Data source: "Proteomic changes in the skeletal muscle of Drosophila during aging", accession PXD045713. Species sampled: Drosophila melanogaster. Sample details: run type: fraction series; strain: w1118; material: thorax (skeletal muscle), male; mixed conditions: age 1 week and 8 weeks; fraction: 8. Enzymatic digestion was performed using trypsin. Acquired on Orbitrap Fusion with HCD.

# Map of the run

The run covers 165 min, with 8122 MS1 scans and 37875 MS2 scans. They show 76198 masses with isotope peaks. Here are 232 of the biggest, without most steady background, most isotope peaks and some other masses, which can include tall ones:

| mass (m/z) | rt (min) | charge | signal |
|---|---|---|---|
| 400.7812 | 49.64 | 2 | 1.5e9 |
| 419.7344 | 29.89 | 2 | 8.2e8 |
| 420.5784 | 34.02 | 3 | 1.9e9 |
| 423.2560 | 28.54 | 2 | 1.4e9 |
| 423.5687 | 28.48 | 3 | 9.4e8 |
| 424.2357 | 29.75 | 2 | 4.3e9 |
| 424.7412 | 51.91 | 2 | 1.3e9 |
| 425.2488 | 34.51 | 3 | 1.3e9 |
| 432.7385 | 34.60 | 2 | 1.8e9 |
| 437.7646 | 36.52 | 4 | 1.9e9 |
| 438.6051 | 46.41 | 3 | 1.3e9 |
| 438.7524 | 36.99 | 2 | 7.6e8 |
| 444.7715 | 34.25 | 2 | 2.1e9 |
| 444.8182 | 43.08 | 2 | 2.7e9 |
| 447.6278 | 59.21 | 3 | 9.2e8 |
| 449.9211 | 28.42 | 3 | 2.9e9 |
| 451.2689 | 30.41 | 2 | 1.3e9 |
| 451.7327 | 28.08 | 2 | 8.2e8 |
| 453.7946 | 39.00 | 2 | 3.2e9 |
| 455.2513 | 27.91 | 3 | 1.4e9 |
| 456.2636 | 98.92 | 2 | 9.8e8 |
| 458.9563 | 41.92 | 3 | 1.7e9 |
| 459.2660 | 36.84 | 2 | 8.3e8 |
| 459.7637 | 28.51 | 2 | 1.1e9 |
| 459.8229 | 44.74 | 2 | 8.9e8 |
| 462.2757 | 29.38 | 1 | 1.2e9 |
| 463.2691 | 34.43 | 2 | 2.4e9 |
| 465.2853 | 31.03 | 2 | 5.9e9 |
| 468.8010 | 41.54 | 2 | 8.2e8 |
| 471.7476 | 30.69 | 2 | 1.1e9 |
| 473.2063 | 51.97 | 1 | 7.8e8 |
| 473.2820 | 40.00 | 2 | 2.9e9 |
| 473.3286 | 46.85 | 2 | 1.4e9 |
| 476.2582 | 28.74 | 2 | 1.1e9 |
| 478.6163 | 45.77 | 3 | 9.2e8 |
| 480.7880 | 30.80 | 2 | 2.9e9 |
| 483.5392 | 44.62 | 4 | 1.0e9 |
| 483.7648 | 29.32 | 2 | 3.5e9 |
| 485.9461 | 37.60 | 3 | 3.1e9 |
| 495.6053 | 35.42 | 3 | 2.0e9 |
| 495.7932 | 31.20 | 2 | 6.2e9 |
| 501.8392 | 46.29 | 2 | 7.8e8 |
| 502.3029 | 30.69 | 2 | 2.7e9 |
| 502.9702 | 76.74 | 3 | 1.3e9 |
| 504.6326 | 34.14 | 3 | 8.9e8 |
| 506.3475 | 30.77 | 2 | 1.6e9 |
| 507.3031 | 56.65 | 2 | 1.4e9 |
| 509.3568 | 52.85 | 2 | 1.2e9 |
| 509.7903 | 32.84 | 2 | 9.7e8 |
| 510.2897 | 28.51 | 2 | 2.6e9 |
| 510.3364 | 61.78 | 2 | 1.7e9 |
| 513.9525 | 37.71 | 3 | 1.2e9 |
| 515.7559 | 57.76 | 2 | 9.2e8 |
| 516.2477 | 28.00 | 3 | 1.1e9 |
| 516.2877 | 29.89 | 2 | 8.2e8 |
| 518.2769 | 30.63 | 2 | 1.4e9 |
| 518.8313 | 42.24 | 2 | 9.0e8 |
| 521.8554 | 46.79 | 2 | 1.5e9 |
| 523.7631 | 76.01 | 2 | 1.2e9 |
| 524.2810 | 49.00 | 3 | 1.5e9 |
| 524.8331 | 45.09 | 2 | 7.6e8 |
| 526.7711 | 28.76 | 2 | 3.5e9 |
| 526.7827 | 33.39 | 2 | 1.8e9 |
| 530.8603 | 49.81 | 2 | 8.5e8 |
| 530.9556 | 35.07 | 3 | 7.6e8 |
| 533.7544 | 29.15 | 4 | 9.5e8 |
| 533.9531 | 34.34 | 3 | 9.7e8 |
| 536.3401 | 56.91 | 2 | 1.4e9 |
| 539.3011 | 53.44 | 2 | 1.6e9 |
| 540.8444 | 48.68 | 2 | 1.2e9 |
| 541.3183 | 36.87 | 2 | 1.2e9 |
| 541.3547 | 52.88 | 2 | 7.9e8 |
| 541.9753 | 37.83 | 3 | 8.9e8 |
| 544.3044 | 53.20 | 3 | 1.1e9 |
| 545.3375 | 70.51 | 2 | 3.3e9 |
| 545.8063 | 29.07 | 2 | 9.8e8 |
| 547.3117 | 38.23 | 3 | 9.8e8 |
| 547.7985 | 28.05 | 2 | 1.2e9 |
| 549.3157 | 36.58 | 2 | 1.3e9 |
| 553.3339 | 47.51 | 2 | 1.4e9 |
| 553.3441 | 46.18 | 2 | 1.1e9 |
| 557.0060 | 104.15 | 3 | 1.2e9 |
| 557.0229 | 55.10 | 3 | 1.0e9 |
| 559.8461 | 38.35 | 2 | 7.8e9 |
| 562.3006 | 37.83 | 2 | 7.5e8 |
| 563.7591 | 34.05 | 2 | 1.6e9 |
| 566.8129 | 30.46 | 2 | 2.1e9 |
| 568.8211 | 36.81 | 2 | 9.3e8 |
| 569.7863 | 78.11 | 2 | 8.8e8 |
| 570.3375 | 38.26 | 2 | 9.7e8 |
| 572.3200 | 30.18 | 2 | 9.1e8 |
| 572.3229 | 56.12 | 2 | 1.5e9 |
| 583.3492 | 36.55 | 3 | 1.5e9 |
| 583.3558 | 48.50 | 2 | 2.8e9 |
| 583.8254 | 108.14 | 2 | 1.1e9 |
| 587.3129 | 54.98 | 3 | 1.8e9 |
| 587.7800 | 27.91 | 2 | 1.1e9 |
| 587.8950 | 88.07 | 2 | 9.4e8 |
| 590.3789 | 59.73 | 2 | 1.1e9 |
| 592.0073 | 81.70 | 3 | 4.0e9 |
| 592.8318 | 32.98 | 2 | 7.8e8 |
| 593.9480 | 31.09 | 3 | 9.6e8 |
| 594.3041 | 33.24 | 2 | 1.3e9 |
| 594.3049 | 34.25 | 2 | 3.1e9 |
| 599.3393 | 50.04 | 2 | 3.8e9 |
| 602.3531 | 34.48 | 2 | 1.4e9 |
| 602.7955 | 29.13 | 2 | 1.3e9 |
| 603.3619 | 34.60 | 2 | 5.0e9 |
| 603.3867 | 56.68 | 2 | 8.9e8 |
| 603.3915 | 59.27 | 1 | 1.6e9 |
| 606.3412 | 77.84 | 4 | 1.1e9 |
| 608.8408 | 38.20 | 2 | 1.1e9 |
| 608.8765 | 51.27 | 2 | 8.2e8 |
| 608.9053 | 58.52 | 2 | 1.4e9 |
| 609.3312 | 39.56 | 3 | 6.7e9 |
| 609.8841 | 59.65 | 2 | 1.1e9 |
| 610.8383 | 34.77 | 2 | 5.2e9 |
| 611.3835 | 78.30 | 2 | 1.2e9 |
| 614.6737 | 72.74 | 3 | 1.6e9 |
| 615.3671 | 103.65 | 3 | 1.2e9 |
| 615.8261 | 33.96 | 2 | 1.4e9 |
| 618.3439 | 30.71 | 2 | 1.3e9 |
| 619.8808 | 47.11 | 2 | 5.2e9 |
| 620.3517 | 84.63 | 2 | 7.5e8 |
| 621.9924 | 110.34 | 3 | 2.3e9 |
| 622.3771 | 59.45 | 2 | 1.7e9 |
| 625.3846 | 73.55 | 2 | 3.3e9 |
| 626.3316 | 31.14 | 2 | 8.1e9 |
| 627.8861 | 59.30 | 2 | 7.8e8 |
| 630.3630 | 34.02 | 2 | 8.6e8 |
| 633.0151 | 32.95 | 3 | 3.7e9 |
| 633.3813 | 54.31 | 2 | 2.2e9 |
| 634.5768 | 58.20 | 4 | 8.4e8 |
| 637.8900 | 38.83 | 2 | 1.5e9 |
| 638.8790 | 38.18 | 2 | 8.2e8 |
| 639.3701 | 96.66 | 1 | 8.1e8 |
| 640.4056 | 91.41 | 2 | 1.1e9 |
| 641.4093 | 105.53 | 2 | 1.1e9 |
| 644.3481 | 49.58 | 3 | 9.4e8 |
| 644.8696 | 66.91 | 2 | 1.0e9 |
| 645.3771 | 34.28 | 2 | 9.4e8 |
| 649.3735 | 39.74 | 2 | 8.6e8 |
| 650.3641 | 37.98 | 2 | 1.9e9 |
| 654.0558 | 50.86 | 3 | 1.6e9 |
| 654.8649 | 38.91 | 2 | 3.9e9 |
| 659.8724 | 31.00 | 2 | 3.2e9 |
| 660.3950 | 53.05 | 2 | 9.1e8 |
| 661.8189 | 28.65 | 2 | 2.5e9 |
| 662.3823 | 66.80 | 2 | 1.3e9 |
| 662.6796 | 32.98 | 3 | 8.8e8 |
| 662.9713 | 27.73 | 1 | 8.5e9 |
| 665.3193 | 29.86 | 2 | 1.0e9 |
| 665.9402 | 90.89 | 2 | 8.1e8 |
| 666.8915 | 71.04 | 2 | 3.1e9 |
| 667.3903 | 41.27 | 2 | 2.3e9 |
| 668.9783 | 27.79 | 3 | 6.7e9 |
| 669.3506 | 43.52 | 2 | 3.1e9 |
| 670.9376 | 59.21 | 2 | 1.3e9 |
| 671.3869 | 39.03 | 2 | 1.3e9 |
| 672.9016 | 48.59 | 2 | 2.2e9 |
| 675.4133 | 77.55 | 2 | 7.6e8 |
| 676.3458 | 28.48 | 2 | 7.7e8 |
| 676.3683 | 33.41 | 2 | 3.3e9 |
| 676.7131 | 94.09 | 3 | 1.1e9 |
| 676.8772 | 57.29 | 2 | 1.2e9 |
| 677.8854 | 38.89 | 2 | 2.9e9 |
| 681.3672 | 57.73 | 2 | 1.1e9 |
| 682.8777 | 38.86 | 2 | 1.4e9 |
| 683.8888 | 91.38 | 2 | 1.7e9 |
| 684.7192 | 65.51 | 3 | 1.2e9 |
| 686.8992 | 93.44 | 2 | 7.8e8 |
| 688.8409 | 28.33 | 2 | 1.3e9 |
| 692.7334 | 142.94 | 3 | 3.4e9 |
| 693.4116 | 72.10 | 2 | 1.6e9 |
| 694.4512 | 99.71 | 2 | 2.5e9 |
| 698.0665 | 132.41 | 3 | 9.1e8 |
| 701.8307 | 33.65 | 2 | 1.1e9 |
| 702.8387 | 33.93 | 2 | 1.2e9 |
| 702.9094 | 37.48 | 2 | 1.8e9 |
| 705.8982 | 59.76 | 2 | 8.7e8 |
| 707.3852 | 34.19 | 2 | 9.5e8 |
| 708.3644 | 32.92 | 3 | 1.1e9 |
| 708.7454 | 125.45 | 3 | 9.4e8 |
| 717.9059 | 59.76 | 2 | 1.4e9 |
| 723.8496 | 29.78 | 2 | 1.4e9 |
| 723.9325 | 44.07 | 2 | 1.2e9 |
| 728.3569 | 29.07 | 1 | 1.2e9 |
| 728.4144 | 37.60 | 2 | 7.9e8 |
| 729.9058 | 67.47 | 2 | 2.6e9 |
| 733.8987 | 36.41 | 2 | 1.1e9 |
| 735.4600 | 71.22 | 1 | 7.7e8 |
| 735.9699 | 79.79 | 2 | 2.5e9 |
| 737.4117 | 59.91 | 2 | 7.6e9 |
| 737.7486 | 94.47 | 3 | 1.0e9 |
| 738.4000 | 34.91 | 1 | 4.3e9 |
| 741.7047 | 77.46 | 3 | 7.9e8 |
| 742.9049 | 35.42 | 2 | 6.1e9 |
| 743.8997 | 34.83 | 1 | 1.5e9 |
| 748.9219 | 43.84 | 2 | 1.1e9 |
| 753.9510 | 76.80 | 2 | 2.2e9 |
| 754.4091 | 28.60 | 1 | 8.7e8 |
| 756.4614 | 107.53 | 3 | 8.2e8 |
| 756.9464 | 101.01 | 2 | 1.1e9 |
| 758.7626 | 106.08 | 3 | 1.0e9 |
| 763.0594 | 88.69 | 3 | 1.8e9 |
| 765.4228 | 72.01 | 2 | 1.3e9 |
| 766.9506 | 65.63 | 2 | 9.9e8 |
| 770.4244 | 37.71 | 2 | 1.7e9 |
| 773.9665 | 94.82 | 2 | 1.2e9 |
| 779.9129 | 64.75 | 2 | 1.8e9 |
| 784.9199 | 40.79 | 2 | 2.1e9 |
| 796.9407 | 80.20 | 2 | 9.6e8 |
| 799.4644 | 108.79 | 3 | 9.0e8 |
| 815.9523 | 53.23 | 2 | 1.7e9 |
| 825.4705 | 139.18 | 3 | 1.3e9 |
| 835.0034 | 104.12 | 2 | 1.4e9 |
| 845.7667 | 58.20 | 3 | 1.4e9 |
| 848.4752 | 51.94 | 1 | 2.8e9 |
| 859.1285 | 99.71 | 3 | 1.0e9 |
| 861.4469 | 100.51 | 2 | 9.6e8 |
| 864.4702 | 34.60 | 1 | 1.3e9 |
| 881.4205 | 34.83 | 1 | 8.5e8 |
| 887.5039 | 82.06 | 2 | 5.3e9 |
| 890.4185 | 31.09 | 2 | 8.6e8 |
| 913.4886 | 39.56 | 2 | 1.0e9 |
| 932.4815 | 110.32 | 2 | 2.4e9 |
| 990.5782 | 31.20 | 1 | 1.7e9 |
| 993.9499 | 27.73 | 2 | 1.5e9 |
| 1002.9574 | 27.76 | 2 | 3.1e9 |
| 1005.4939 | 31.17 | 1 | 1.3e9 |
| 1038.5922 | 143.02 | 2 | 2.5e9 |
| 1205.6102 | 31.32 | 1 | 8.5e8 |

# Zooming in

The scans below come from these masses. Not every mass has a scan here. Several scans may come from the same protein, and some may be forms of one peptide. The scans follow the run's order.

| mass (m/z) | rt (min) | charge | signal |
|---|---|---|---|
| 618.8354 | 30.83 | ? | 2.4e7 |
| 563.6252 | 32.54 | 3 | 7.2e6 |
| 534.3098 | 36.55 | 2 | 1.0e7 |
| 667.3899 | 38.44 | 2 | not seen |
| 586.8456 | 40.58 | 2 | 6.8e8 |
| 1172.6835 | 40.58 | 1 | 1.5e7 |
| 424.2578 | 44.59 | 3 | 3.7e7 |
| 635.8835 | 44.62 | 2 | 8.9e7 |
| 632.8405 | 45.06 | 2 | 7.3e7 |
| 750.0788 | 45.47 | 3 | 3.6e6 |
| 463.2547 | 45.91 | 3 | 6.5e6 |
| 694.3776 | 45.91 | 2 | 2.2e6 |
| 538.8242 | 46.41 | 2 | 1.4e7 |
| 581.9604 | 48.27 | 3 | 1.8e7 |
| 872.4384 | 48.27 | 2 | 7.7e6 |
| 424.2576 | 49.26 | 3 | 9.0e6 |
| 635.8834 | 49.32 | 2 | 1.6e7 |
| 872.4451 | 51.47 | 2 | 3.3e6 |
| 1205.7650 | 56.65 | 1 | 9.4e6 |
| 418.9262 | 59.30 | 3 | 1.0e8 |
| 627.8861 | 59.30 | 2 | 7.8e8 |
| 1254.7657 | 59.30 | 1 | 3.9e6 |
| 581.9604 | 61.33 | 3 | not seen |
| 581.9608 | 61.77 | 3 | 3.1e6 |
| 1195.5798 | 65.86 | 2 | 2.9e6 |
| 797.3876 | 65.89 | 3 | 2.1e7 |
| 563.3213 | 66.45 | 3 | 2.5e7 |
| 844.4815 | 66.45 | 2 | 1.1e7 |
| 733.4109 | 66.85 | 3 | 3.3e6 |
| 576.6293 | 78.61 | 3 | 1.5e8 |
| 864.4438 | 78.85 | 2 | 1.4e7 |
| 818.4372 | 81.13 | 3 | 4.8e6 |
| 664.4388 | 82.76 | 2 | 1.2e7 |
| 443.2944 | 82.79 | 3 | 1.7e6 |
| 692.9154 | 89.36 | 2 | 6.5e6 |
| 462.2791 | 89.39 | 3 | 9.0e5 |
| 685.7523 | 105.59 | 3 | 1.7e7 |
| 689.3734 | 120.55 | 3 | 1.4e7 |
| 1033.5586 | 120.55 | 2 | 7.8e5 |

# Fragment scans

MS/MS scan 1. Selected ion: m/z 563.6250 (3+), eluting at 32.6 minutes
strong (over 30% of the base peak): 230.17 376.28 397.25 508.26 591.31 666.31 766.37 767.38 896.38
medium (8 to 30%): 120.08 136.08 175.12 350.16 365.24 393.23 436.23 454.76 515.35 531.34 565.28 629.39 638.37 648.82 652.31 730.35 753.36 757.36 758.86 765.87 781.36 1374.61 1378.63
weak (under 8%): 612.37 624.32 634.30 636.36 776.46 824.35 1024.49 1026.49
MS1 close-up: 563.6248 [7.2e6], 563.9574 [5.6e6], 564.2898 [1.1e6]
Candidate peptides:
1. (tmt)-YDGSEDFNRK(tmt) (0.99)
Protein: Uncharacterized protein, isoform D (AAN09619, Q8IRM2)
What each peak is:
376.28 y1
397.25 y4^2
454.76 y5^2
591.31 y8^2
648.82 y9^2
393.23 b1
508.26 b2
565.28 b3
652.31 b4
781.36 b5
896.38 b6
515.35 y2-17
629.39 y3-17
776.46 y4-17
634.30 b4-18
365.24 a1
624.32 a4
753.36 a5
120.08 immonium F
136.08 immonium Y
230.17 intact tag

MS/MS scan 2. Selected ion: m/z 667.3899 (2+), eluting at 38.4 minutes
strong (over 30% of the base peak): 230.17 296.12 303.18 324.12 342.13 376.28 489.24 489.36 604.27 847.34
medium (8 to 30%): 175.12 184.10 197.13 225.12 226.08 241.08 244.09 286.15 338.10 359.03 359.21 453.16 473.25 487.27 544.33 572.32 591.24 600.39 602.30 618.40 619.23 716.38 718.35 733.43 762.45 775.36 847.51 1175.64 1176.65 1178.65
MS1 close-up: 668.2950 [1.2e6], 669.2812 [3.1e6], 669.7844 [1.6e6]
Candidate peptides:
1. (tmt)-ENVGSLEK(tmt) (0.90)
2. (tmt)-ENVGSELK(tmt) (0.05)
Protein: IGF-II mRNA-binding protein, isoform L (Imp, M9NF14)
What each peak is for the leading candidate:
376.28 y1
618.40 y3
762.45 y5
359.21 b1
473.25 b2
572.32 b3
716.38 b5
600.39 y3-18
544.33 a3
230.17 intact tag

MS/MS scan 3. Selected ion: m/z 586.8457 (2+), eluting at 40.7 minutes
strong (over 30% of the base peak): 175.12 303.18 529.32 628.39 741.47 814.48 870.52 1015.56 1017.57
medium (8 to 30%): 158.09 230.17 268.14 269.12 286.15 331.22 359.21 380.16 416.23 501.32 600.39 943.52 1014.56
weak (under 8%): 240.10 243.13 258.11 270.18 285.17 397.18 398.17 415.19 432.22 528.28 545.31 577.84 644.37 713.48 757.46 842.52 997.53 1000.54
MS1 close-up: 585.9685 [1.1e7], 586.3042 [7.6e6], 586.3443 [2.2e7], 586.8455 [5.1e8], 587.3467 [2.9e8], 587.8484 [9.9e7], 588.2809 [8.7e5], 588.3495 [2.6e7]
Candidate peptides:
1. (tmt)-EGLVIEQR (0.99)
Protein: PDZ and LIM domain protein Zasp (Zasp52, A1ZA47)
What each peak is:
175.12 y1
303.18 y2
432.22 y3
545.31 y4
644.37 y5
757.46 y6
814.48 y7
359.21 b1
416.23 b2
529.32 b3
628.39 b4
741.47 b5
870.52 b6
158.09 y1-17
285.17 y2-18
286.15 y2-17
415.19 y3-17
528.28 y4-17
331.22 a1
501.32 a3
600.39 a4
713.48 a5
842.52 a6
577.84 parent-18^2
240.10 int(EQ-18)
243.13 int(IE)
258.11 int(EQ)
270.18 int(GLV)
230.17 intact tag

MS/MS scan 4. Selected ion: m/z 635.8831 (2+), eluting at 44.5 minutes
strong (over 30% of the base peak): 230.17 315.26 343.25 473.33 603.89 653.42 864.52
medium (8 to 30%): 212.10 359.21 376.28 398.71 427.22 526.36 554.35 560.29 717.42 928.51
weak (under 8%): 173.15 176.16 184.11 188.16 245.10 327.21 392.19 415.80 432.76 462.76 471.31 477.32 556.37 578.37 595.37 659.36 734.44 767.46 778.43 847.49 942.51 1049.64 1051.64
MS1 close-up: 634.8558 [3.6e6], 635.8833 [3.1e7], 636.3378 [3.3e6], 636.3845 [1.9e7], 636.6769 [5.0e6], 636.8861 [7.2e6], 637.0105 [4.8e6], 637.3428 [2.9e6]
Candidate peptides:
1. (tmt)-IPNPM(ox)PK(tmt) (0.98)
Protein: PDZ and LIM domain protein Zasp (Zasp52, A1ZA47)
What each peak is:
376.28 y1
473.33 y2
717.42 y4
359.21 y4^2
928.51 y6
343.25 b1
554.35 b3
556.37 y3-64
653.42 y4-64
327.21 y4-64^2
767.46 y5-64
864.52 y6-64
734.44 b5-64
315.26 a1
526.36 a3
603.89 parent-64^2
184.11 int(PN-28)
212.10 int(PN)
245.10 int(PM(ox))
230.17 intact tag

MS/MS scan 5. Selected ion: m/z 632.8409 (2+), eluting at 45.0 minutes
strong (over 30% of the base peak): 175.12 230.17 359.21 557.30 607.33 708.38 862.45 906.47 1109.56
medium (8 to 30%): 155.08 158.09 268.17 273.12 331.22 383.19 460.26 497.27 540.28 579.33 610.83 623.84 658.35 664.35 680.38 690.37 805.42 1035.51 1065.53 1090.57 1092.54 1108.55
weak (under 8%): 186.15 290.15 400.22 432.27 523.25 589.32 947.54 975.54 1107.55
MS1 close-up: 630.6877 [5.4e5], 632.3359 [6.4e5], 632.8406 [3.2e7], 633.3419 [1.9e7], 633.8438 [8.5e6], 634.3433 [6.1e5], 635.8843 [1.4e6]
Candidate peptides:
1. (tmt)-ETFTPGLDR (0.99)
Protein: Alpha-mannosidase (CG9468-RA, T2GG67)
What each peak is:
175.12 y1
290.15 y2
557.30 y5
658.35 y6
906.47 y8
359.21 b1
460.26 b2
607.33 b3
708.38 b4
862.45 b6
975.54 b7
1090.57 b8
158.09 y1-17
273.12 y2-17
540.28 y5-17
589.32 b3-18
690.37 b4-18
331.22 a1
432.27 a2
579.33 a3
680.38 a4
947.54 a7
623.84 parent-18^2
155.08 int(PG)
268.17 int(PGL)
383.19 int(PGLD)
230.17 intact tag

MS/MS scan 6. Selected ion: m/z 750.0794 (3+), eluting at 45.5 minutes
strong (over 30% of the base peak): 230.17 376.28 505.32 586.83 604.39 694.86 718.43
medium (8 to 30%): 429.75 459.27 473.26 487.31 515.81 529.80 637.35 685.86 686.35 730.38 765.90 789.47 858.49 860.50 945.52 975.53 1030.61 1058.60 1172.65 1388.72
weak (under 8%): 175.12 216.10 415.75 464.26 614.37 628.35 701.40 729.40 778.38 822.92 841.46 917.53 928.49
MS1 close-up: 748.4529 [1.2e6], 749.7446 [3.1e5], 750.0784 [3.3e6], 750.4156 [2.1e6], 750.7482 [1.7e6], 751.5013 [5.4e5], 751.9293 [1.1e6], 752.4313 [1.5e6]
Candidate peptides:
1. (tmt)-RLTEESLNTDAANVEK(tmt) (0.99)
Protein: HDC05827 (Dmel\CG34228, Q6IGN6)
What each peak is:
376.28 y1
505.32 y2
604.39 y3
718.43 y4
789.47 y5
860.50 y6
975.53 y7
858.49 b5
429.75 b5^2
945.52 b6
473.26 b6^2
1058.60 b7
529.80 b7^2
1172.65 b8
586.83 b8^2
637.35 b9^2
1388.72 b10
694.86 b10^2
730.38 b11^2
765.90 b12^2
822.92 b13^2
487.31 y2-18
701.40 y4-17
841.46 b5-17
928.49 b6-17
464.26 b6-18^2
628.35 b9-18^2
685.86 b10-18^2
686.35 b10-17^2
917.53 a6
1030.61 a7
216.10 int(NT)
230.17 intact tag

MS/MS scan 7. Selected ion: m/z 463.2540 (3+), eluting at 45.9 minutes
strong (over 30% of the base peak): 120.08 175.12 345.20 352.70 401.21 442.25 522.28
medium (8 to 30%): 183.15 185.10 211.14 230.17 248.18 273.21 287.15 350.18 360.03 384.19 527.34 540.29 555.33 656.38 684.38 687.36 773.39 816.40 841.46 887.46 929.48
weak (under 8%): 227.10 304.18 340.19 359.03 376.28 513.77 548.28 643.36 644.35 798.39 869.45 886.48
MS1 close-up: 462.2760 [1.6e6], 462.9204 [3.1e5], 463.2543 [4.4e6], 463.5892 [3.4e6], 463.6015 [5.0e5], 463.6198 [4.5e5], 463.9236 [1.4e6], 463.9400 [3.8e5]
Candidate peptides:
1. (tmt)-DPLEFRPER (0.99)
Protein: Probable cytochrome P450 305a1 (Cyp305a1, Q9VW43)
What each peak is:
175.12 y1
401.21 y3
352.70 y5^2
522.28 y8^2
345.20 b1
442.25 b2
555.33 b3
684.38 b4
384.19 y3-17
540.29 y4-17
687.36 y5-17
816.40 y6-17
929.48 y7-17
513.77 y8-17^2
527.34 a3
656.38 a4
183.15 int(PL-28)
211.14 int(PL)
227.10 int(PE)
304.18 int(FR)
340.19 int(PLE)
643.36 int(PLEFR)
120.08 immonium F
230.17 intact tag

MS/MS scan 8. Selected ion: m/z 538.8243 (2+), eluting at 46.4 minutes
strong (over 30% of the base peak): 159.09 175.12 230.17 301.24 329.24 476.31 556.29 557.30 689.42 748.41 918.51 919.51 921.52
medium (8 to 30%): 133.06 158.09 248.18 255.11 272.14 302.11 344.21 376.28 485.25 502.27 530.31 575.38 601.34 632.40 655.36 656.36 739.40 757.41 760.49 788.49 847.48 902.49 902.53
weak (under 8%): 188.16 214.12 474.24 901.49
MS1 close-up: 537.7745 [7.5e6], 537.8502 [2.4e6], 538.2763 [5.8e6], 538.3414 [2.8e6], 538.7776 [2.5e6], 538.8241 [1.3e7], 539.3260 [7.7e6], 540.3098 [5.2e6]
Candidate peptides:
1. (tmt)-VFVGGVNR (0.99)
Protein: Plexin A, isoform A (PlexA, Q9V491)
What each peak is:
175.12 y1
502.27 y5
601.34 y6
748.41 y7
329.24 b1
476.31 b2
575.38 b3
632.40 b4
689.42 b5
788.49 b6
902.53 b7
158.09 y1-17
272.14 y2-17
485.25 y5-17
301.24 a1
760.49 a6
530.31 parent-17^2
214.12 int(VN)
230.17 intact tag

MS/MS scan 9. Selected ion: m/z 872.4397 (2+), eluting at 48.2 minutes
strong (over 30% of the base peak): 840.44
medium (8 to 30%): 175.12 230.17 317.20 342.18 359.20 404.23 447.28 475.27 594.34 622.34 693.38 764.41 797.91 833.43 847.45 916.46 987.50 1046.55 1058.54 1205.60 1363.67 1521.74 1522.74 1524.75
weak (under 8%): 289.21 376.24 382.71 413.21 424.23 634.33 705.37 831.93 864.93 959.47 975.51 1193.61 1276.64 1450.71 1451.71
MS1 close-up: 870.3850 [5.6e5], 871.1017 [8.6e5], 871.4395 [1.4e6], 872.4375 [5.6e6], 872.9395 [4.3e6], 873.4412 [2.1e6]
Candidate peptides:
1. (tmt)-SSAFAAM(ox)QAFQPSR (0.99)
Protein: PDZ and LIM domain protein Zasp (Zasp52, A1ZA47)
What each peak is:
175.12 y1
359.20 y3
634.33 y5
705.37 y6
833.43 y7
317.20 b1
404.23 b2
475.27 b3
622.34 b4
693.38 b5
764.41 b6
342.18 y3-17
916.46 y8-64
987.50 y9-64
1058.54 y10-64
1205.60 y11-64
1276.64 y12-64
1363.67 y13-64
847.45 b7-64
975.51 b8-64
1046.55 b9-64
1193.61 b10-64
289.21 a1
376.24 a2
447.28 a3
594.34 a4
840.44 parent-64^2
230.17 intact tag

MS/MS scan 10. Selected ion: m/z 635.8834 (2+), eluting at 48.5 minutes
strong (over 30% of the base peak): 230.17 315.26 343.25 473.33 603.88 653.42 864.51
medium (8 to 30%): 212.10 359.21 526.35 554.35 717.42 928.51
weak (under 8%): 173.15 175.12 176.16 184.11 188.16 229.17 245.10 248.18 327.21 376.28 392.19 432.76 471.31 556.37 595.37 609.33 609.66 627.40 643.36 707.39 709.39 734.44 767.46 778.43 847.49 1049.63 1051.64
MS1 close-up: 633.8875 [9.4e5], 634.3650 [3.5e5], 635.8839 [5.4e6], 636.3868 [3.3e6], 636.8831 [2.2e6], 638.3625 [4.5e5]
Same precursor as scan 4, but 4 min later. The peaks in common include that scan's b1, b3, y1, y2, y4, y4^2 and y6.
Candidate peptides:
1. (tmt)-IPNPM(ox)PK(tmt) (0.98)
Protein: PDZ and LIM domain protein Zasp (Zasp52, A1ZA47)
What each peak is:
376.28 y1
473.33 y2
717.42 y4
359.21 y4^2
928.51 y6
343.25 b1
554.35 b3
556.37 y3-64
653.42 y4-64
327.21 y4-64^2
767.46 y5-64
864.51 y6-64
734.44 b5-64
315.26 a1
526.35 a3
603.88 parent-64^2
184.11 int(PN-28)
212.10 int(PN)
245.10 int(PM(ox))
230.17 intact tag

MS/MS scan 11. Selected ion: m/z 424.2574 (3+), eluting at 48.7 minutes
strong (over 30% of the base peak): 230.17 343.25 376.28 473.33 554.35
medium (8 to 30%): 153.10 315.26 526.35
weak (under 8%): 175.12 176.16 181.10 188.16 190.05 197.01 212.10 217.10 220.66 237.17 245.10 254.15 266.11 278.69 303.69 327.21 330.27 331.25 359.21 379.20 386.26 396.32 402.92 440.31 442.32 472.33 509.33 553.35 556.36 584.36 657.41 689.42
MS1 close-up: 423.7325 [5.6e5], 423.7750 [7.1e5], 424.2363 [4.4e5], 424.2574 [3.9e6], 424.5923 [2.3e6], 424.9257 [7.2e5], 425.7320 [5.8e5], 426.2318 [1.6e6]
Same neutral mass as scan 4, at another charge, but 4 min later. Shared peaks include scan 4's b1, b3, y1, y2 and y4^2.
Candidate peptides:
1. (tmt)-IPNPM(ox)PK(tmt) (0.98)
Protein: PDZ and LIM domain protein Zasp (Zasp52, A1ZA47)
What each peak is:
376.28 y1
473.33 y2
237.17 y2^2
359.21 y4^2
343.25 b1
440.31 b2
554.35 b3
556.36 y3-64
327.21 y4-64^2
315.26 a1
526.35 a3
402.92 parent-64^3
212.10 int(PN)
217.10 int(PM(ox)-28)
245.10 int(PM(ox))
230.17 intact tag

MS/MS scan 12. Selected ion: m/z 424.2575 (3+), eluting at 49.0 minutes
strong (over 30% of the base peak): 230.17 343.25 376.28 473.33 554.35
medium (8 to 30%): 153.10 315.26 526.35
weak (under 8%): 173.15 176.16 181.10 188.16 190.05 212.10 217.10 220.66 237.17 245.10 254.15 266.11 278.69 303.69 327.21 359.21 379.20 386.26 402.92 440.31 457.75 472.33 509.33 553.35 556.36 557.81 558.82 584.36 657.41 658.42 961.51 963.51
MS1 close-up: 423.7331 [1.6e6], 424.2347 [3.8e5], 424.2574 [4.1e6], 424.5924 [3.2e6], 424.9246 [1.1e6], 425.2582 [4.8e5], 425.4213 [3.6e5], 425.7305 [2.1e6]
Same precursor as scan 11 and at about the same time. Recurring here: scan 11's b1, b2, b3, y1, y2, y2^2 and y4^2.
Candidate peptides:
1. (tmt)-IPNPM(ox)PK(tmt) (0.99)
Protein: PDZ and LIM domain protein Zasp (Zasp52, A1ZA47)
What each peak is:
376.28 y1
473.33 y2
237.17 y2^2
359.21 y4^2
343.25 b1
440.31 b2
554.35 b3
556.36 y3-64
327.21 y4-64^2
315.26 a1
526.35 a3
402.92 parent-64^3
212.10 int(PN)
217.10 int(PM(ox)-28)
245.10 int(PM(ox))
230.17 intact tag

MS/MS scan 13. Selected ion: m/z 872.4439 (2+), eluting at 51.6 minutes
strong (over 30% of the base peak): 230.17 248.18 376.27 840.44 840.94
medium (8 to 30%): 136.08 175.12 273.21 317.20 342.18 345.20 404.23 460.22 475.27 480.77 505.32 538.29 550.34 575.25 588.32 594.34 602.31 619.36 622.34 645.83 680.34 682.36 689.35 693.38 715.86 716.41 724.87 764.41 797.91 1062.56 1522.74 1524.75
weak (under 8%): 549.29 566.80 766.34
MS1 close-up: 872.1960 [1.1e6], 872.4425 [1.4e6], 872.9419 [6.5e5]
Same precursor as scan 9, but 3 min later. Recurring here: that scan's b1, b2, b3, b4, b5, b6 and y1.
Candidate peptides:
1. (tmt)-SSAFAAM(ox)QAFQPSR (0.90)
Protein: PDZ and LIM domain protein Zasp (Zasp52, A1ZA47)
What each peak is:
175.12 y1
317.20 b1
404.23 b2
475.27 b3
622.34 b4
693.38 b5
764.41 b6
342.18 y3-17
594.34 a4
840.44 parent-64^2
230.17 intact tag
840.94 parent-64^2 isotope

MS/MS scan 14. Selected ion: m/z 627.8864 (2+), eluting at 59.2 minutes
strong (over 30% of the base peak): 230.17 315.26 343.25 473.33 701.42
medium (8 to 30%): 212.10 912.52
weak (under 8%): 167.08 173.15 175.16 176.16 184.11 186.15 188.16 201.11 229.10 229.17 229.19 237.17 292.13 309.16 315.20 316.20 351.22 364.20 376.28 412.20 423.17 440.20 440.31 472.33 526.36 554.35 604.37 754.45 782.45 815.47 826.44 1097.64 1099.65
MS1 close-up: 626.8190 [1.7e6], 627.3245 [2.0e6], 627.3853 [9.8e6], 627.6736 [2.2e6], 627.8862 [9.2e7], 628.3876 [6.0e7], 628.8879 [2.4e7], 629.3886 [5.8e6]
Compared with scan 11, the neutral mass is about 15.99 Da lighter. The peaks in common include that scan's b1, b2, b3, y1 and y2. Moved by the same mass, divided by the ion's charge: that scan's y4^2 to 351.22.
Candidate peptides:
1. (tmt)-IPNPMPK(tmt) (0.99)
Protein: PDZ and LIM domain protein Zasp (Zasp52, A1ZA47)
What each peak is:
376.28 y1
473.33 y2
604.37 y3
701.42 y4
351.22 y4^2
815.47 y5
912.52 y6
343.25 b1
440.31 b2
554.35 b3
782.45 b5
315.26 a1
526.36 a3
754.45 a5
184.11 int(PN-28)
201.11 int(PM-28)
212.10 int(PN)
229.10 int(PM)
309.16 int(PNP)
440.20 int(PNPM)
230.17 intact tag

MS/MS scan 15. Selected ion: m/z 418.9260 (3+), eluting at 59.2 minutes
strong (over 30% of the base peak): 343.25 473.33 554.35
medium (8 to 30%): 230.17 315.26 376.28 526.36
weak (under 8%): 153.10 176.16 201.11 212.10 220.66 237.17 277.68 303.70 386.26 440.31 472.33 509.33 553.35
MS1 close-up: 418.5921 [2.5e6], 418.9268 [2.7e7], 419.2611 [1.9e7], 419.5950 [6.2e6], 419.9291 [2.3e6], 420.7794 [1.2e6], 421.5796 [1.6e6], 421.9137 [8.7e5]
Same neutral mass as scan 14, in a different charge state and at about the same time. Recurring here: that scan's b1, b2, b3, y1 and y2.
Candidate peptides:
1. (tmt)-IPNPMPK(tmt) (0.99)
Protein: PDZ and LIM domain protein Zasp (Zasp52, A1ZA47)
What each peak is:
376.28 y1
473.33 y2
237.17 y2^2
343.25 b1
440.31 b2
554.35 b3
315.26 a1
526.36 a3
212.10 int(PN)
230.17 intact tag

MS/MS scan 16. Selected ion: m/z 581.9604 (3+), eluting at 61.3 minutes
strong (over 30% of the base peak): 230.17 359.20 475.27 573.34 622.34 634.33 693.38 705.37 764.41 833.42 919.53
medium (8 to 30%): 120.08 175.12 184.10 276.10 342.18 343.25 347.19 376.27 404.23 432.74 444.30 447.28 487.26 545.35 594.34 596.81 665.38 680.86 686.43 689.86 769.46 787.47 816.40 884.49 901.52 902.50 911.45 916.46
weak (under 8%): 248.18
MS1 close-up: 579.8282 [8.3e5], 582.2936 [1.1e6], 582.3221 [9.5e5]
Same neutral mass as scan 9, at another charge, but 13 min later. The peaks in common include scan 9's b4, b5, b6, y1, y3, y5, y6 and y7.
Candidate peptides:
1. (tmt)-SSAFAAM(ox)QAFQPSR (0.99)
Protein: PDZ and LIM domain protein Zasp (Zasp52, A1ZA47)
What each peak is:
175.12 y1
359.20 y3
487.26 y4
634.33 y5
705.37 y6
833.42 y7
404.23 b2
475.27 b3
622.34 b4
693.38 b5
764.41 b6
911.45 b7
342.18 y3-17
816.40 y7-17
916.46 y8-64
447.28 a3
594.34 a4
665.38 a5
276.10 int(M(ox)Q)
120.08 immonium F
230.17 intact tag

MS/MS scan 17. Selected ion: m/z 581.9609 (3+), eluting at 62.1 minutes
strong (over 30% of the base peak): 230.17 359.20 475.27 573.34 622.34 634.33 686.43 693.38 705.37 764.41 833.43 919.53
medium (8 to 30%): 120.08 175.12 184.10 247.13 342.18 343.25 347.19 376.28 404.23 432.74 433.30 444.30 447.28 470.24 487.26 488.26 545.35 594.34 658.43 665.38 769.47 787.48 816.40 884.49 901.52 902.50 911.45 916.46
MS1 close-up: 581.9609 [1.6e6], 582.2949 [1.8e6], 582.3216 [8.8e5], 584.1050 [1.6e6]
Same precursor as scan 16. Shared peaks include that scan's b6, b7, y1, y3, y4, y5, y6 and y7.
Candidate peptides:
1. (tmt)-SSAFAAM(ox)QAFQPSR (0.99)
Protein: PDZ and LIM domain protein Zasp (Zasp52, A1ZA47)
What each peak is:
175.12 y1
359.20 y3
487.26 y4
634.33 y5
705.37 y6
833.43 y7
404.23 b2
475.27 b3
622.34 b4
693.38 b5
764.41 b6
911.45 b7
342.18 y3-17
470.24 y4-17
816.40 y7-17
916.46 y8-64
447.28 a3
594.34 a4
665.38 a5
120.08 immonium F
230.17 intact tag

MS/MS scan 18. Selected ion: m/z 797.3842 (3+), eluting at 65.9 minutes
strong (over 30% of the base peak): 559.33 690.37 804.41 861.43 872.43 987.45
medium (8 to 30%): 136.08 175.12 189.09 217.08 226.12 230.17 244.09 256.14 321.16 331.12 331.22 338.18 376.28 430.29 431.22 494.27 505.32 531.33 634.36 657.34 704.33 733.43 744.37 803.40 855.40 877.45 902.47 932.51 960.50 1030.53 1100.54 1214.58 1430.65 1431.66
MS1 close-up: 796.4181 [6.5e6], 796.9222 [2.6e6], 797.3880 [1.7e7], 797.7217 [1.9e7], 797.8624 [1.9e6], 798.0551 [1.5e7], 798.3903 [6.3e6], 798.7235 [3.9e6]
Candidate peptides:
1. (tmt)-TVEMNGVSENIDQSYGVYR (0.99)
Protein: Alpha-mannosidase (CG9468-RA, T2GG67)
What each peak is:
175.12 y1
338.18 y2
494.27 y4
657.34 y5
744.37 y6
872.43 y7
987.45 y8
1100.54 y9
1214.58 y10
1430.65 y12
331.22 b1
430.29 b2
559.33 b3
690.37 b4
804.41 b5
861.43 b6
960.50 b7
321.16 y2-17
855.40 y7-17
531.33 a3
932.51 a7
189.09 int(SE-28)
217.08 int(SE)
244.09 int(EN)
331.12 int(SEN)
136.08 immonium Y
230.17 intact tag
1431.66 y12 isotope
Further peaks fit a co-eluting peptide: (tmt)-ESEEVVQEQEEIVEEK(tmt) (3+), giving y1 376.28, y2 505.32, y3 634.36, b4 704.33, y4 733.43, b5 803.40, b6 902.47, b7 1030.53

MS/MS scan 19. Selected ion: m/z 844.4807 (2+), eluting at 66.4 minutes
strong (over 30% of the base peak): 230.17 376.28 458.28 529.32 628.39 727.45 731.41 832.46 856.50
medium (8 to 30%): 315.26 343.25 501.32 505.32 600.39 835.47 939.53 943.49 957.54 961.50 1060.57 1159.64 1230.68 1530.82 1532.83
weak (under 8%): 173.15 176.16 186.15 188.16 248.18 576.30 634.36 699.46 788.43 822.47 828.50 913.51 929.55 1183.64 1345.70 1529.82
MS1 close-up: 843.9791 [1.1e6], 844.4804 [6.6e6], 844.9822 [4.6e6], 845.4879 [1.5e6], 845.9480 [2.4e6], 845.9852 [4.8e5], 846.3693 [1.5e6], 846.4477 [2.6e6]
Candidate peptides:
1. (tmt)-LDAVVETPEEK(tmt) (0.99)
Protein: Nuak family kinase, isoform M (Nuak, A0A6H2EG35)
What each peak is:
376.28 y1
505.32 y2
634.36 y3
731.41 y4
832.46 y5
961.50 y6
1060.57 y7
1159.64 y8
1230.68 y9
1345.70 y10
343.25 b1
458.28 b2
529.32 b3
628.39 b4
727.45 b5
856.50 b6
957.54 b7
1183.64 b9
943.49 y6-18
939.53 b7-18
315.26 a1
501.32 a3
600.39 a4
699.46 a5
828.50 a6
929.55 a7
835.47 parent-18^2
230.17 intact tag

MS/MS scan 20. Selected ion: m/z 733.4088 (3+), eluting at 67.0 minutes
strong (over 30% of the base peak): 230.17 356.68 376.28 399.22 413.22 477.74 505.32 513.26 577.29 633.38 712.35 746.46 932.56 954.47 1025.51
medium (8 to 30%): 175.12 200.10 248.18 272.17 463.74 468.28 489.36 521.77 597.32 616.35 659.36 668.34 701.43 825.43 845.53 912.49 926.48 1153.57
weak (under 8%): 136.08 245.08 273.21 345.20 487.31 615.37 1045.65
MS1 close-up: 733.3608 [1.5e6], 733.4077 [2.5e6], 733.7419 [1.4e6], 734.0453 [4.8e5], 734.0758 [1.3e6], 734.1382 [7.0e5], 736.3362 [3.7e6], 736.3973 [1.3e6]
Candidate peptides:
1. (tmt)-THEDIEAQISVIQEK(tmt) (0.99)
Protein: Splicing factor 3B subunit 1 (Sf3b1, Q9VPR5)
What each peak is:
376.28 y1
505.32 y2
633.38 y3
746.46 y4
845.53 y5
932.56 y6
1045.65 y7
468.28 b2
597.32 b3
712.35 b4
356.68 b4^2
825.43 b5
413.22 b5^2
954.47 b6
477.74 b6^2
1025.51 b7
513.26 b7^2
1153.57 b8
577.29 b8^2
487.31 y2-18
615.37 y3-18
616.35 y3-17
668.34 b10-18^2
926.48 a6
200.10 int(AQ)
245.08 int(ED)
230.17 intact tag

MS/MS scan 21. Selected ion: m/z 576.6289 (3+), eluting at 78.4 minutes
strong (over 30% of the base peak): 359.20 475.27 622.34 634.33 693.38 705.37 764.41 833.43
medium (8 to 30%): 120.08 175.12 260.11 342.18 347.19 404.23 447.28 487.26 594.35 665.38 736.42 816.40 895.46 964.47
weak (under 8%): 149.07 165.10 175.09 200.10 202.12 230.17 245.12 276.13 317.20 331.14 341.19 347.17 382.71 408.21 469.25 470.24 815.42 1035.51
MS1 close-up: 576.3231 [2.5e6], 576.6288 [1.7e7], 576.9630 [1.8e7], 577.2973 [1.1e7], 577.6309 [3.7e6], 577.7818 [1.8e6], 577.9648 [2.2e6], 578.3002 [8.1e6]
Compared with scan 16, the neutral mass is about 15.99 Da lighter. Recurring here: scan 16's b5, b6, y1, y3, y4, y5, y6 and y7. Moved by the same mass: that scan's b7 to 895.46.
Candidate peptides:
1. (tmt)-SSAFAAMQAFQPSR (0.99)
Protein: PDZ and LIM domain protein Zasp (Zasp52, A1ZA47)
What each peak is:
175.12 y1
359.20 y3
487.26 y4
634.33 y5
705.37 y6
833.43 y7
964.47 y8
1035.51 y9
317.20 b1
404.23 b2
475.27 b3
622.34 b4
693.38 b5
764.41 b6
895.46 b7
245.12 y2-17
341.19 y3-18
342.18 y3-17
469.25 y4-18
470.24 y4-17
815.42 y7-18
816.40 y7-17
408.21 y7-18^2
447.28 a3
594.35 a4
665.38 a5
736.42 a6
200.10 int(QA)
260.11 int(MQ)
276.13 int(FQ)
331.14 int(AMQ)
347.17 int(QAF)
120.08 immonium F
230.17 intact tag

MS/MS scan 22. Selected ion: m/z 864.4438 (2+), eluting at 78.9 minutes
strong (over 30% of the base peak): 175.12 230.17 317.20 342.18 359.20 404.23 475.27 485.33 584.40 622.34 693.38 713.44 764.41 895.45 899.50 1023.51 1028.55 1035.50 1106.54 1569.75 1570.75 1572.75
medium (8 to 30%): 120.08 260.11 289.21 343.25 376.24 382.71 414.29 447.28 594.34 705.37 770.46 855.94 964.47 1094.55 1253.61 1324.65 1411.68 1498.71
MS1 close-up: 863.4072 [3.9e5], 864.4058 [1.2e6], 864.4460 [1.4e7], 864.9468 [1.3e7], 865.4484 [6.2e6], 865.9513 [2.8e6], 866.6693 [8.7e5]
The same neutral mass as scan 21, at another charge and at about the same time. The peaks in common include that scan's b5, b6, b7, y1, y3, y6, y8 and y9.
Candidate peptides:
1. (tmt)-SSAFAAMQAFQPSR (0.99)
Protein: PDZ and LIM domain protein Zasp (Zasp52, A1ZA47)
What each peak is:
175.12 y1
359.20 y3
705.37 y6
964.47 y8
1035.50 y9
1106.54 y10
1253.61 y11
1324.65 y12
1411.68 y13
317.20 b1
404.23 b2
475.27 b3
622.34 b4
693.38 b5
764.41 b6
895.45 b7
1023.51 b8
1094.55 b9
342.18 y3-17
289.21 a1
376.24 a2
447.28 a3
594.34 a4
855.94 parent-17^2
260.11 int(MQ)
120.08 immonium F
230.17 intact tag

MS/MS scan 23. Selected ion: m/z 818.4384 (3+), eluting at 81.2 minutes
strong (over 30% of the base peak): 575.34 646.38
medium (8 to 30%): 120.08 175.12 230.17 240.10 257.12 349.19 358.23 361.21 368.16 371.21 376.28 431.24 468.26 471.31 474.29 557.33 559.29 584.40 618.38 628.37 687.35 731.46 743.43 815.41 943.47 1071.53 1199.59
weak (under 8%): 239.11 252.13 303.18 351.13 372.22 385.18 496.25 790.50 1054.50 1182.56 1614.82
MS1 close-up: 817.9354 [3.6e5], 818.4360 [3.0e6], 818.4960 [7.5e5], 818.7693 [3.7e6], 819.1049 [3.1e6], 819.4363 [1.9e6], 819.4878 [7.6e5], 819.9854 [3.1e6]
Candidate peptides:
1. (tmt)-MLTAPPPGFLQQQQQQQQR (0.99)
Protein: PDZ and LIM domain protein Zasp (Zasp52, A1ZA47)
What each peak is:
175.12 y1
303.18 y2
431.24 y3
559.29 y4
687.35 y5
815.41 y6
943.47 y7
1071.53 y8
1199.59 y9
361.21 b1
474.29 b2
575.34 b3
646.38 b4
743.43 b5
1054.50 y8-17
1182.56 y9-17
557.33 b3-18
628.37 b4-18
618.38 a4
252.13 int(PPG)
257.12 int(QQ)
349.19 int(PPPG)
385.18 int(QQQ)
496.25 int(PPPGF)
120.08 immonium F
230.17 intact tag

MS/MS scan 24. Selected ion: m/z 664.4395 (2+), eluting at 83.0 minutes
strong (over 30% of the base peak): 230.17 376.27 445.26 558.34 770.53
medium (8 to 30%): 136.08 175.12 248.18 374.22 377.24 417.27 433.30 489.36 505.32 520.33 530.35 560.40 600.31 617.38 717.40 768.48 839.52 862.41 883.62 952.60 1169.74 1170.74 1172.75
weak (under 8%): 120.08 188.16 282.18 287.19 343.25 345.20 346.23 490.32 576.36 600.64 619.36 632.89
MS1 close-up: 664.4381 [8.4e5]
Candidate peptides:
1. (tmt)-GSALPLAIK(tmt) (0.99)
Protein: Plexin A, isoform A (PlexA, Q9V491)
What each peak is:
376.27 y1
489.36 y2
560.40 y3
770.53 y5
883.62 y6
287.19 b1
374.22 b2
445.26 b3
558.34 b4
768.48 b6
839.52 b7
952.60 b8
346.23 a2
417.27 a3
530.35 a4
282.18 int(ALP)
230.17 intact tag

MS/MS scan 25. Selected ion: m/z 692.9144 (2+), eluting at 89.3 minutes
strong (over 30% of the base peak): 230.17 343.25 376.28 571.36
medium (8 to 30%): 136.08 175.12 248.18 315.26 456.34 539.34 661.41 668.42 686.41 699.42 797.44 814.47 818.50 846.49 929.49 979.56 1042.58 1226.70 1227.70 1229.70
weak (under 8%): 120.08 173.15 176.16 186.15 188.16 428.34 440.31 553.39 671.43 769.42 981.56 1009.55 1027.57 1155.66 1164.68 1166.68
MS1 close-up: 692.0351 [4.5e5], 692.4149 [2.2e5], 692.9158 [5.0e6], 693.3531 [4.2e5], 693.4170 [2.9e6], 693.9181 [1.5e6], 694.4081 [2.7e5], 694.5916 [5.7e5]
Candidate peptides:
1. (tmt)-LLDQFYK(tmt) (0.99)
Protein: Fatty acid synthase (FASN3, Q7PLB8)
What each peak is:
376.28 y1
539.34 y2
686.41 y3
814.47 y4
929.49 y5
1042.58 y6
343.25 b1
456.34 b2
571.36 b3
699.42 b4
846.49 b5
1009.55 b6
797.44 y4-17
315.26 a1
428.34 a2
671.43 a4
818.50 a5
981.56 a6
120.08 immonium F
136.08 immonium Y
230.17 intact tag

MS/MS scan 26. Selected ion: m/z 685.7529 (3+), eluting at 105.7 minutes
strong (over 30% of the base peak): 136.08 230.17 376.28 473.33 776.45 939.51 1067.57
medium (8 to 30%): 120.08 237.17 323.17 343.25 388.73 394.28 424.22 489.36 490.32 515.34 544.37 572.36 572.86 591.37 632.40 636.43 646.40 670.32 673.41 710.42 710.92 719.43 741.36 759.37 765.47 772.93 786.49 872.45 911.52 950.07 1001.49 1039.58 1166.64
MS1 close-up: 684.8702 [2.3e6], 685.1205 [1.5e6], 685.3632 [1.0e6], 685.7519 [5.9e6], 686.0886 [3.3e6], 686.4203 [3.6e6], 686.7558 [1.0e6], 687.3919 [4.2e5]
Candidate peptides:
1. (tmt)-K(tmt)VTLENFEFLK(tmt) (0.99)
Protein: RAC serine/threonine-protein kinase (Akt, Q8INB9)
What each peak is:
376.28 y1
489.36 y2
636.43 y3
765.47 y4
394.28 b3^2
515.34 b5^2
572.36 b6^2
710.42 b8^2
120.08 immonium F
230.17 intact tag
572.86 b6^2 isotope

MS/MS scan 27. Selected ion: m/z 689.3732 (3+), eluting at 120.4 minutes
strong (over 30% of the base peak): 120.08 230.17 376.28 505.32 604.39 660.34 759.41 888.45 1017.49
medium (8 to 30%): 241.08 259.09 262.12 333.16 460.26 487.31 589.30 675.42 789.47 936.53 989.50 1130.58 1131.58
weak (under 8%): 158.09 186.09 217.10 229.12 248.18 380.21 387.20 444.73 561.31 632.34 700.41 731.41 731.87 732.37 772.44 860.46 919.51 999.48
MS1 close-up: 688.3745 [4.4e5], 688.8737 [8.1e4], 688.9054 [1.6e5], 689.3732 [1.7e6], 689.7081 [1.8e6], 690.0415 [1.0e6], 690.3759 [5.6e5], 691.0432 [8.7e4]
Candidate peptides:
1. (tmt)-TEEAVEEIFNAVEK(tmt) (0.99)
Protein: Fatty acid synthase (FASN3, Q7PLB8)
What each peak is:
376.28 y1
505.32 y2
604.39 y3
675.42 y4
789.47 y5
936.53 y6
460.26 b2
589.30 b3
660.34 b4
759.41 b5
888.45 b6
1017.49 b7
1130.58 b8
487.31 y2-18
772.44 y5-17
919.51 y6-17
999.48 b7-18
561.31 a3
632.34 a4
731.41 a5
860.46 a6
989.50 a7
158.09 int(NA-28)
186.09 int(NA)
229.12 int(VE)
241.08 int(EE-18)
259.09 int(EE)
262.12 int(FN)
333.16 int(FNA)
120.08 immonium F
230.17 intact tag
1131.58 b8 isotope

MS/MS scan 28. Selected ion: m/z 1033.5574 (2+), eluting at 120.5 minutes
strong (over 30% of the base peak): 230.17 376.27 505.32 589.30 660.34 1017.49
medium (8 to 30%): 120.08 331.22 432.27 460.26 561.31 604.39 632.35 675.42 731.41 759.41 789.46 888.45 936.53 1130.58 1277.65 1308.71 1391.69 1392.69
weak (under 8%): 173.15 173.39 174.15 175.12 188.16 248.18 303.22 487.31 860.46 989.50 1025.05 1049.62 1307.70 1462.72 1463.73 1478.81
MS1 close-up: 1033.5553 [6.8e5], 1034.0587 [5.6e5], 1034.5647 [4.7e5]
The same neutral mass as scan 27, at another charge and at about the same time. Shared peaks include scan 27's b7, b8, y1, y2, y3, y4, y5 and y6.
Candidate peptides:
1. (tmt)-TEEAVEEIFNAVEK(tmt) (0.99)
Protein: Fatty acid synthase (FASN3, Q7PLB8)
What each peak is:
376.27 y1
505.32 y2
604.39 y3
675.42 y4
789.46 y5
936.53 y6
1049.62 y7
1307.70 y9
331.22 b1
460.26 b2
589.30 b3
660.34 b4
759.41 b5
888.45 b6
1017.49 b7
1130.58 b8
1277.65 b9
1391.69 b10
1462.72 b11
487.31 y2-18
303.22 a1
432.27 a2
561.31 a3
632.35 a4
731.41 a5
860.46 a6
989.50 a7
1025.05 parent-17^2
120.08 immonium F
230.17 intact tag
1308.71 y9 isotope
1392.69 b10 isotope
1463.73 b11 isotope

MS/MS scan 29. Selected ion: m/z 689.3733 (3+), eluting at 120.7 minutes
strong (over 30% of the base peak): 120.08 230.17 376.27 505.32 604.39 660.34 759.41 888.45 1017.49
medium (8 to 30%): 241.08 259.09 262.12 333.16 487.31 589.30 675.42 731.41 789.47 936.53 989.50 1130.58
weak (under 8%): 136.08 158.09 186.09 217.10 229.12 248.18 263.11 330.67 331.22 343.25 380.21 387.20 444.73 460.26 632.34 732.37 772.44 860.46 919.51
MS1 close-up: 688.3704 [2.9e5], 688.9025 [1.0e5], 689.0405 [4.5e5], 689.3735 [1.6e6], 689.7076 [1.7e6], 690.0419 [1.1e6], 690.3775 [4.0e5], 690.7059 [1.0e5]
Same precursor as scan 27 and at about the same time. The peaks in common include scan 27's b7, b8, y1, y2, y3, y4, y5 and y6.
Candidate peptides:
1. (tmt)-TEEAVEEIFNAVEK(tmt) (0.99)
Protein: Fatty acid synthase (FASN3, Q7PLB8)
What each peak is:
376.27 y1
505.32 y2
604.39 y3
675.42 y4
789.47 y5
936.53 y6
331.22 b1
460.26 b2
589.30 b3
660.34 b4
759.41 b5
888.45 b6
1017.49 b7
1130.58 b8
487.31 y2-18
772.44 y5-17
919.51 y6-17
632.34 a4
731.41 a5
860.46 a6
989.50 a7
158.09 int(NA-28)
186.09 int(NA)
229.12 int(VE)
241.08 int(EE-18)
259.09 int(EE)
262.12 int(FN)
333.16 int(FNA)
120.08 immonium F
230.17 intact tag

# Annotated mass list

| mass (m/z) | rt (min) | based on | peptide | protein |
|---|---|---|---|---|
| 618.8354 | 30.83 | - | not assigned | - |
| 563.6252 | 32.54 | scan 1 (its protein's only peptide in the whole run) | (tmt)-YDGSEDFNRK(tmt) | Uncharacterized protein, isoform D (Q8IRM2) (rests on one peptide) |
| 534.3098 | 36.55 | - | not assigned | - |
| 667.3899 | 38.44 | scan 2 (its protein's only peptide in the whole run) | (tmt)-ENVGSLEK(tmt) | Imp (rests on one peptide) |
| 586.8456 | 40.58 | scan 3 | (tmt)-EGLVIEQR | Zasp52 |
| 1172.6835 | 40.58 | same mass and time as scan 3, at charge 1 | (tmt)-EGLVIEQR | Zasp52 |
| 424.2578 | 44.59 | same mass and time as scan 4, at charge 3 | (tmt)-IPNPM(ox)PK(tmt) | Zasp52 |
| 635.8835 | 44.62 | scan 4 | (tmt)-IPNPM(ox)PK(tmt) | Zasp52 |
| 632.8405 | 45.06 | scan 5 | (tmt)-ETFTPGLDR | Alpha-mannosidase (T2GG67) |
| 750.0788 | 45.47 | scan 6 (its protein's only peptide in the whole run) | (tmt)-RLTEESLNTDAANVEK(tmt) | HDC05827 (Q6IGN6) (rests on one peptide) |
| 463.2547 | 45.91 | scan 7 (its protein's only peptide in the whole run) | (tmt)-DPLEFRPER | Cyp305a1 (rests on one peptide) |
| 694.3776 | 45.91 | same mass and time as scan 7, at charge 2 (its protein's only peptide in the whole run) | (tmt)-DPLEFRPER | Cyp305a1 (rests on one peptide) |
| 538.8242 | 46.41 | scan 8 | (tmt)-VFVGGVNR | PlexA |
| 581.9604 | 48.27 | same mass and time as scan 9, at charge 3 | (tmt)-SSAFAAM(ox)QAFQPSR | Zasp52 |
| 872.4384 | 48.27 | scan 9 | (tmt)-SSAFAAM(ox)QAFQPSR | Zasp52 |
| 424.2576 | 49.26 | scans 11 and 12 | (tmt)-IPNPM(ox)PK(tmt) | Zasp52 |
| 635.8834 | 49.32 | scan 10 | (tmt)-IPNPM(ox)PK(tmt) | Zasp52 |
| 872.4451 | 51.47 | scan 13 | (tmt)-SSAFAAM(ox)QAFQPSR | Zasp52 |
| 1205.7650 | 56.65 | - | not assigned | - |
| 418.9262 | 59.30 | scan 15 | (tmt)-IPNPMPK(tmt) | Zasp52 |
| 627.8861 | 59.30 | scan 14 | (tmt)-IPNPMPK(tmt) | Zasp52 |
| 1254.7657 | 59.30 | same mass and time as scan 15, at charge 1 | (tmt)-IPNPMPK(tmt) | Zasp52 |
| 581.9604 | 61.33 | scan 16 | (tmt)-SSAFAAM(ox)QAFQPSR | Zasp52 |
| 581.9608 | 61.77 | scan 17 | (tmt)-SSAFAAM(ox)QAFQPSR | Zasp52 |
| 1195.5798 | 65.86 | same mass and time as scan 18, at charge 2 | (tmt)-TVEMNGVSENIDQSYGVYR | Alpha-mannosidase (T2GG67) |
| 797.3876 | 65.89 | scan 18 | (tmt)-TVEMNGVSENIDQSYGVYR | Alpha-mannosidase (T2GG67) |
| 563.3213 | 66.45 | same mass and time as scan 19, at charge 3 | (tmt)-LDAVVETPEEK(tmt) | Nuak |
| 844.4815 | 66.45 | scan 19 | (tmt)-LDAVVETPEEK(tmt) | Nuak |
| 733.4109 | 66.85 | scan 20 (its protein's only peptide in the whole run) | (tmt)-THEDIEAQISVIQEK(tmt) | Sf3b1 (rests on one peptide) |
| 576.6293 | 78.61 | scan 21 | (tmt)-SSAFAAMQAFQPSR | Zasp52 |
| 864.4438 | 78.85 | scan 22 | (tmt)-SSAFAAMQAFQPSR | Zasp52 |
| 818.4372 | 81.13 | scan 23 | (tmt)-MLTAPPPGFLQQQQQQQQR | Zasp52 |
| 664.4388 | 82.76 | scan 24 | (tmt)-GSALPLAIK(tmt) | PlexA |
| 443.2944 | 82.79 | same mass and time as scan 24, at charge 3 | (tmt)-GSALPLAIK(tmt) | PlexA |
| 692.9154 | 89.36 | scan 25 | (tmt)-LLDQFYK(tmt) | FASN3 |
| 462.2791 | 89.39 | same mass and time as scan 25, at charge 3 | (tmt)-LLDQFYK(tmt) | FASN3 |
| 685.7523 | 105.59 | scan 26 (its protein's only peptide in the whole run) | (tmt)-K(tmt)VTLENFEFLK(tmt) | Akt (rests on one peptide) |
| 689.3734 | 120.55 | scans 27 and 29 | (tmt)-TEEAVEEIFNAVEK(tmt) | FASN3 |
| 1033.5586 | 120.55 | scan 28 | (tmt)-TEEAVEEIFNAVEK(tmt) | FASN3 |

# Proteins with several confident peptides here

- Scans 3, 4, 9, 10, 11, 12, 13, 14, 15, 16, 17, 21, 22 and 23: 4 peptides of PDZ and LIM domain protein Zasp (Zasp52, A1ZA47). These scans cover residues 815-822, 853-859, 1100-1113 and 1812-1830 of its 2194 residues.
- Scans 5 and 18: 2 peptides of Alpha-mannosidase (CG9468-RA, T2GG67). These scans cover residues 650-668 and 777-785 of its 1028 residues.
- Scans 8 and 24: 2 peptides of Plexin A, isoform A (PlexA, Q9V491). These scans cover residues 87-94 and 1758-1766 of its 1945 residues.
- Scans 25, 27, 28 and 29: 2 peptides of Fatty acid synthase (FASN3, Q7PLB8). These scans cover residues 289-295 and 448-461 of its 2394 residues.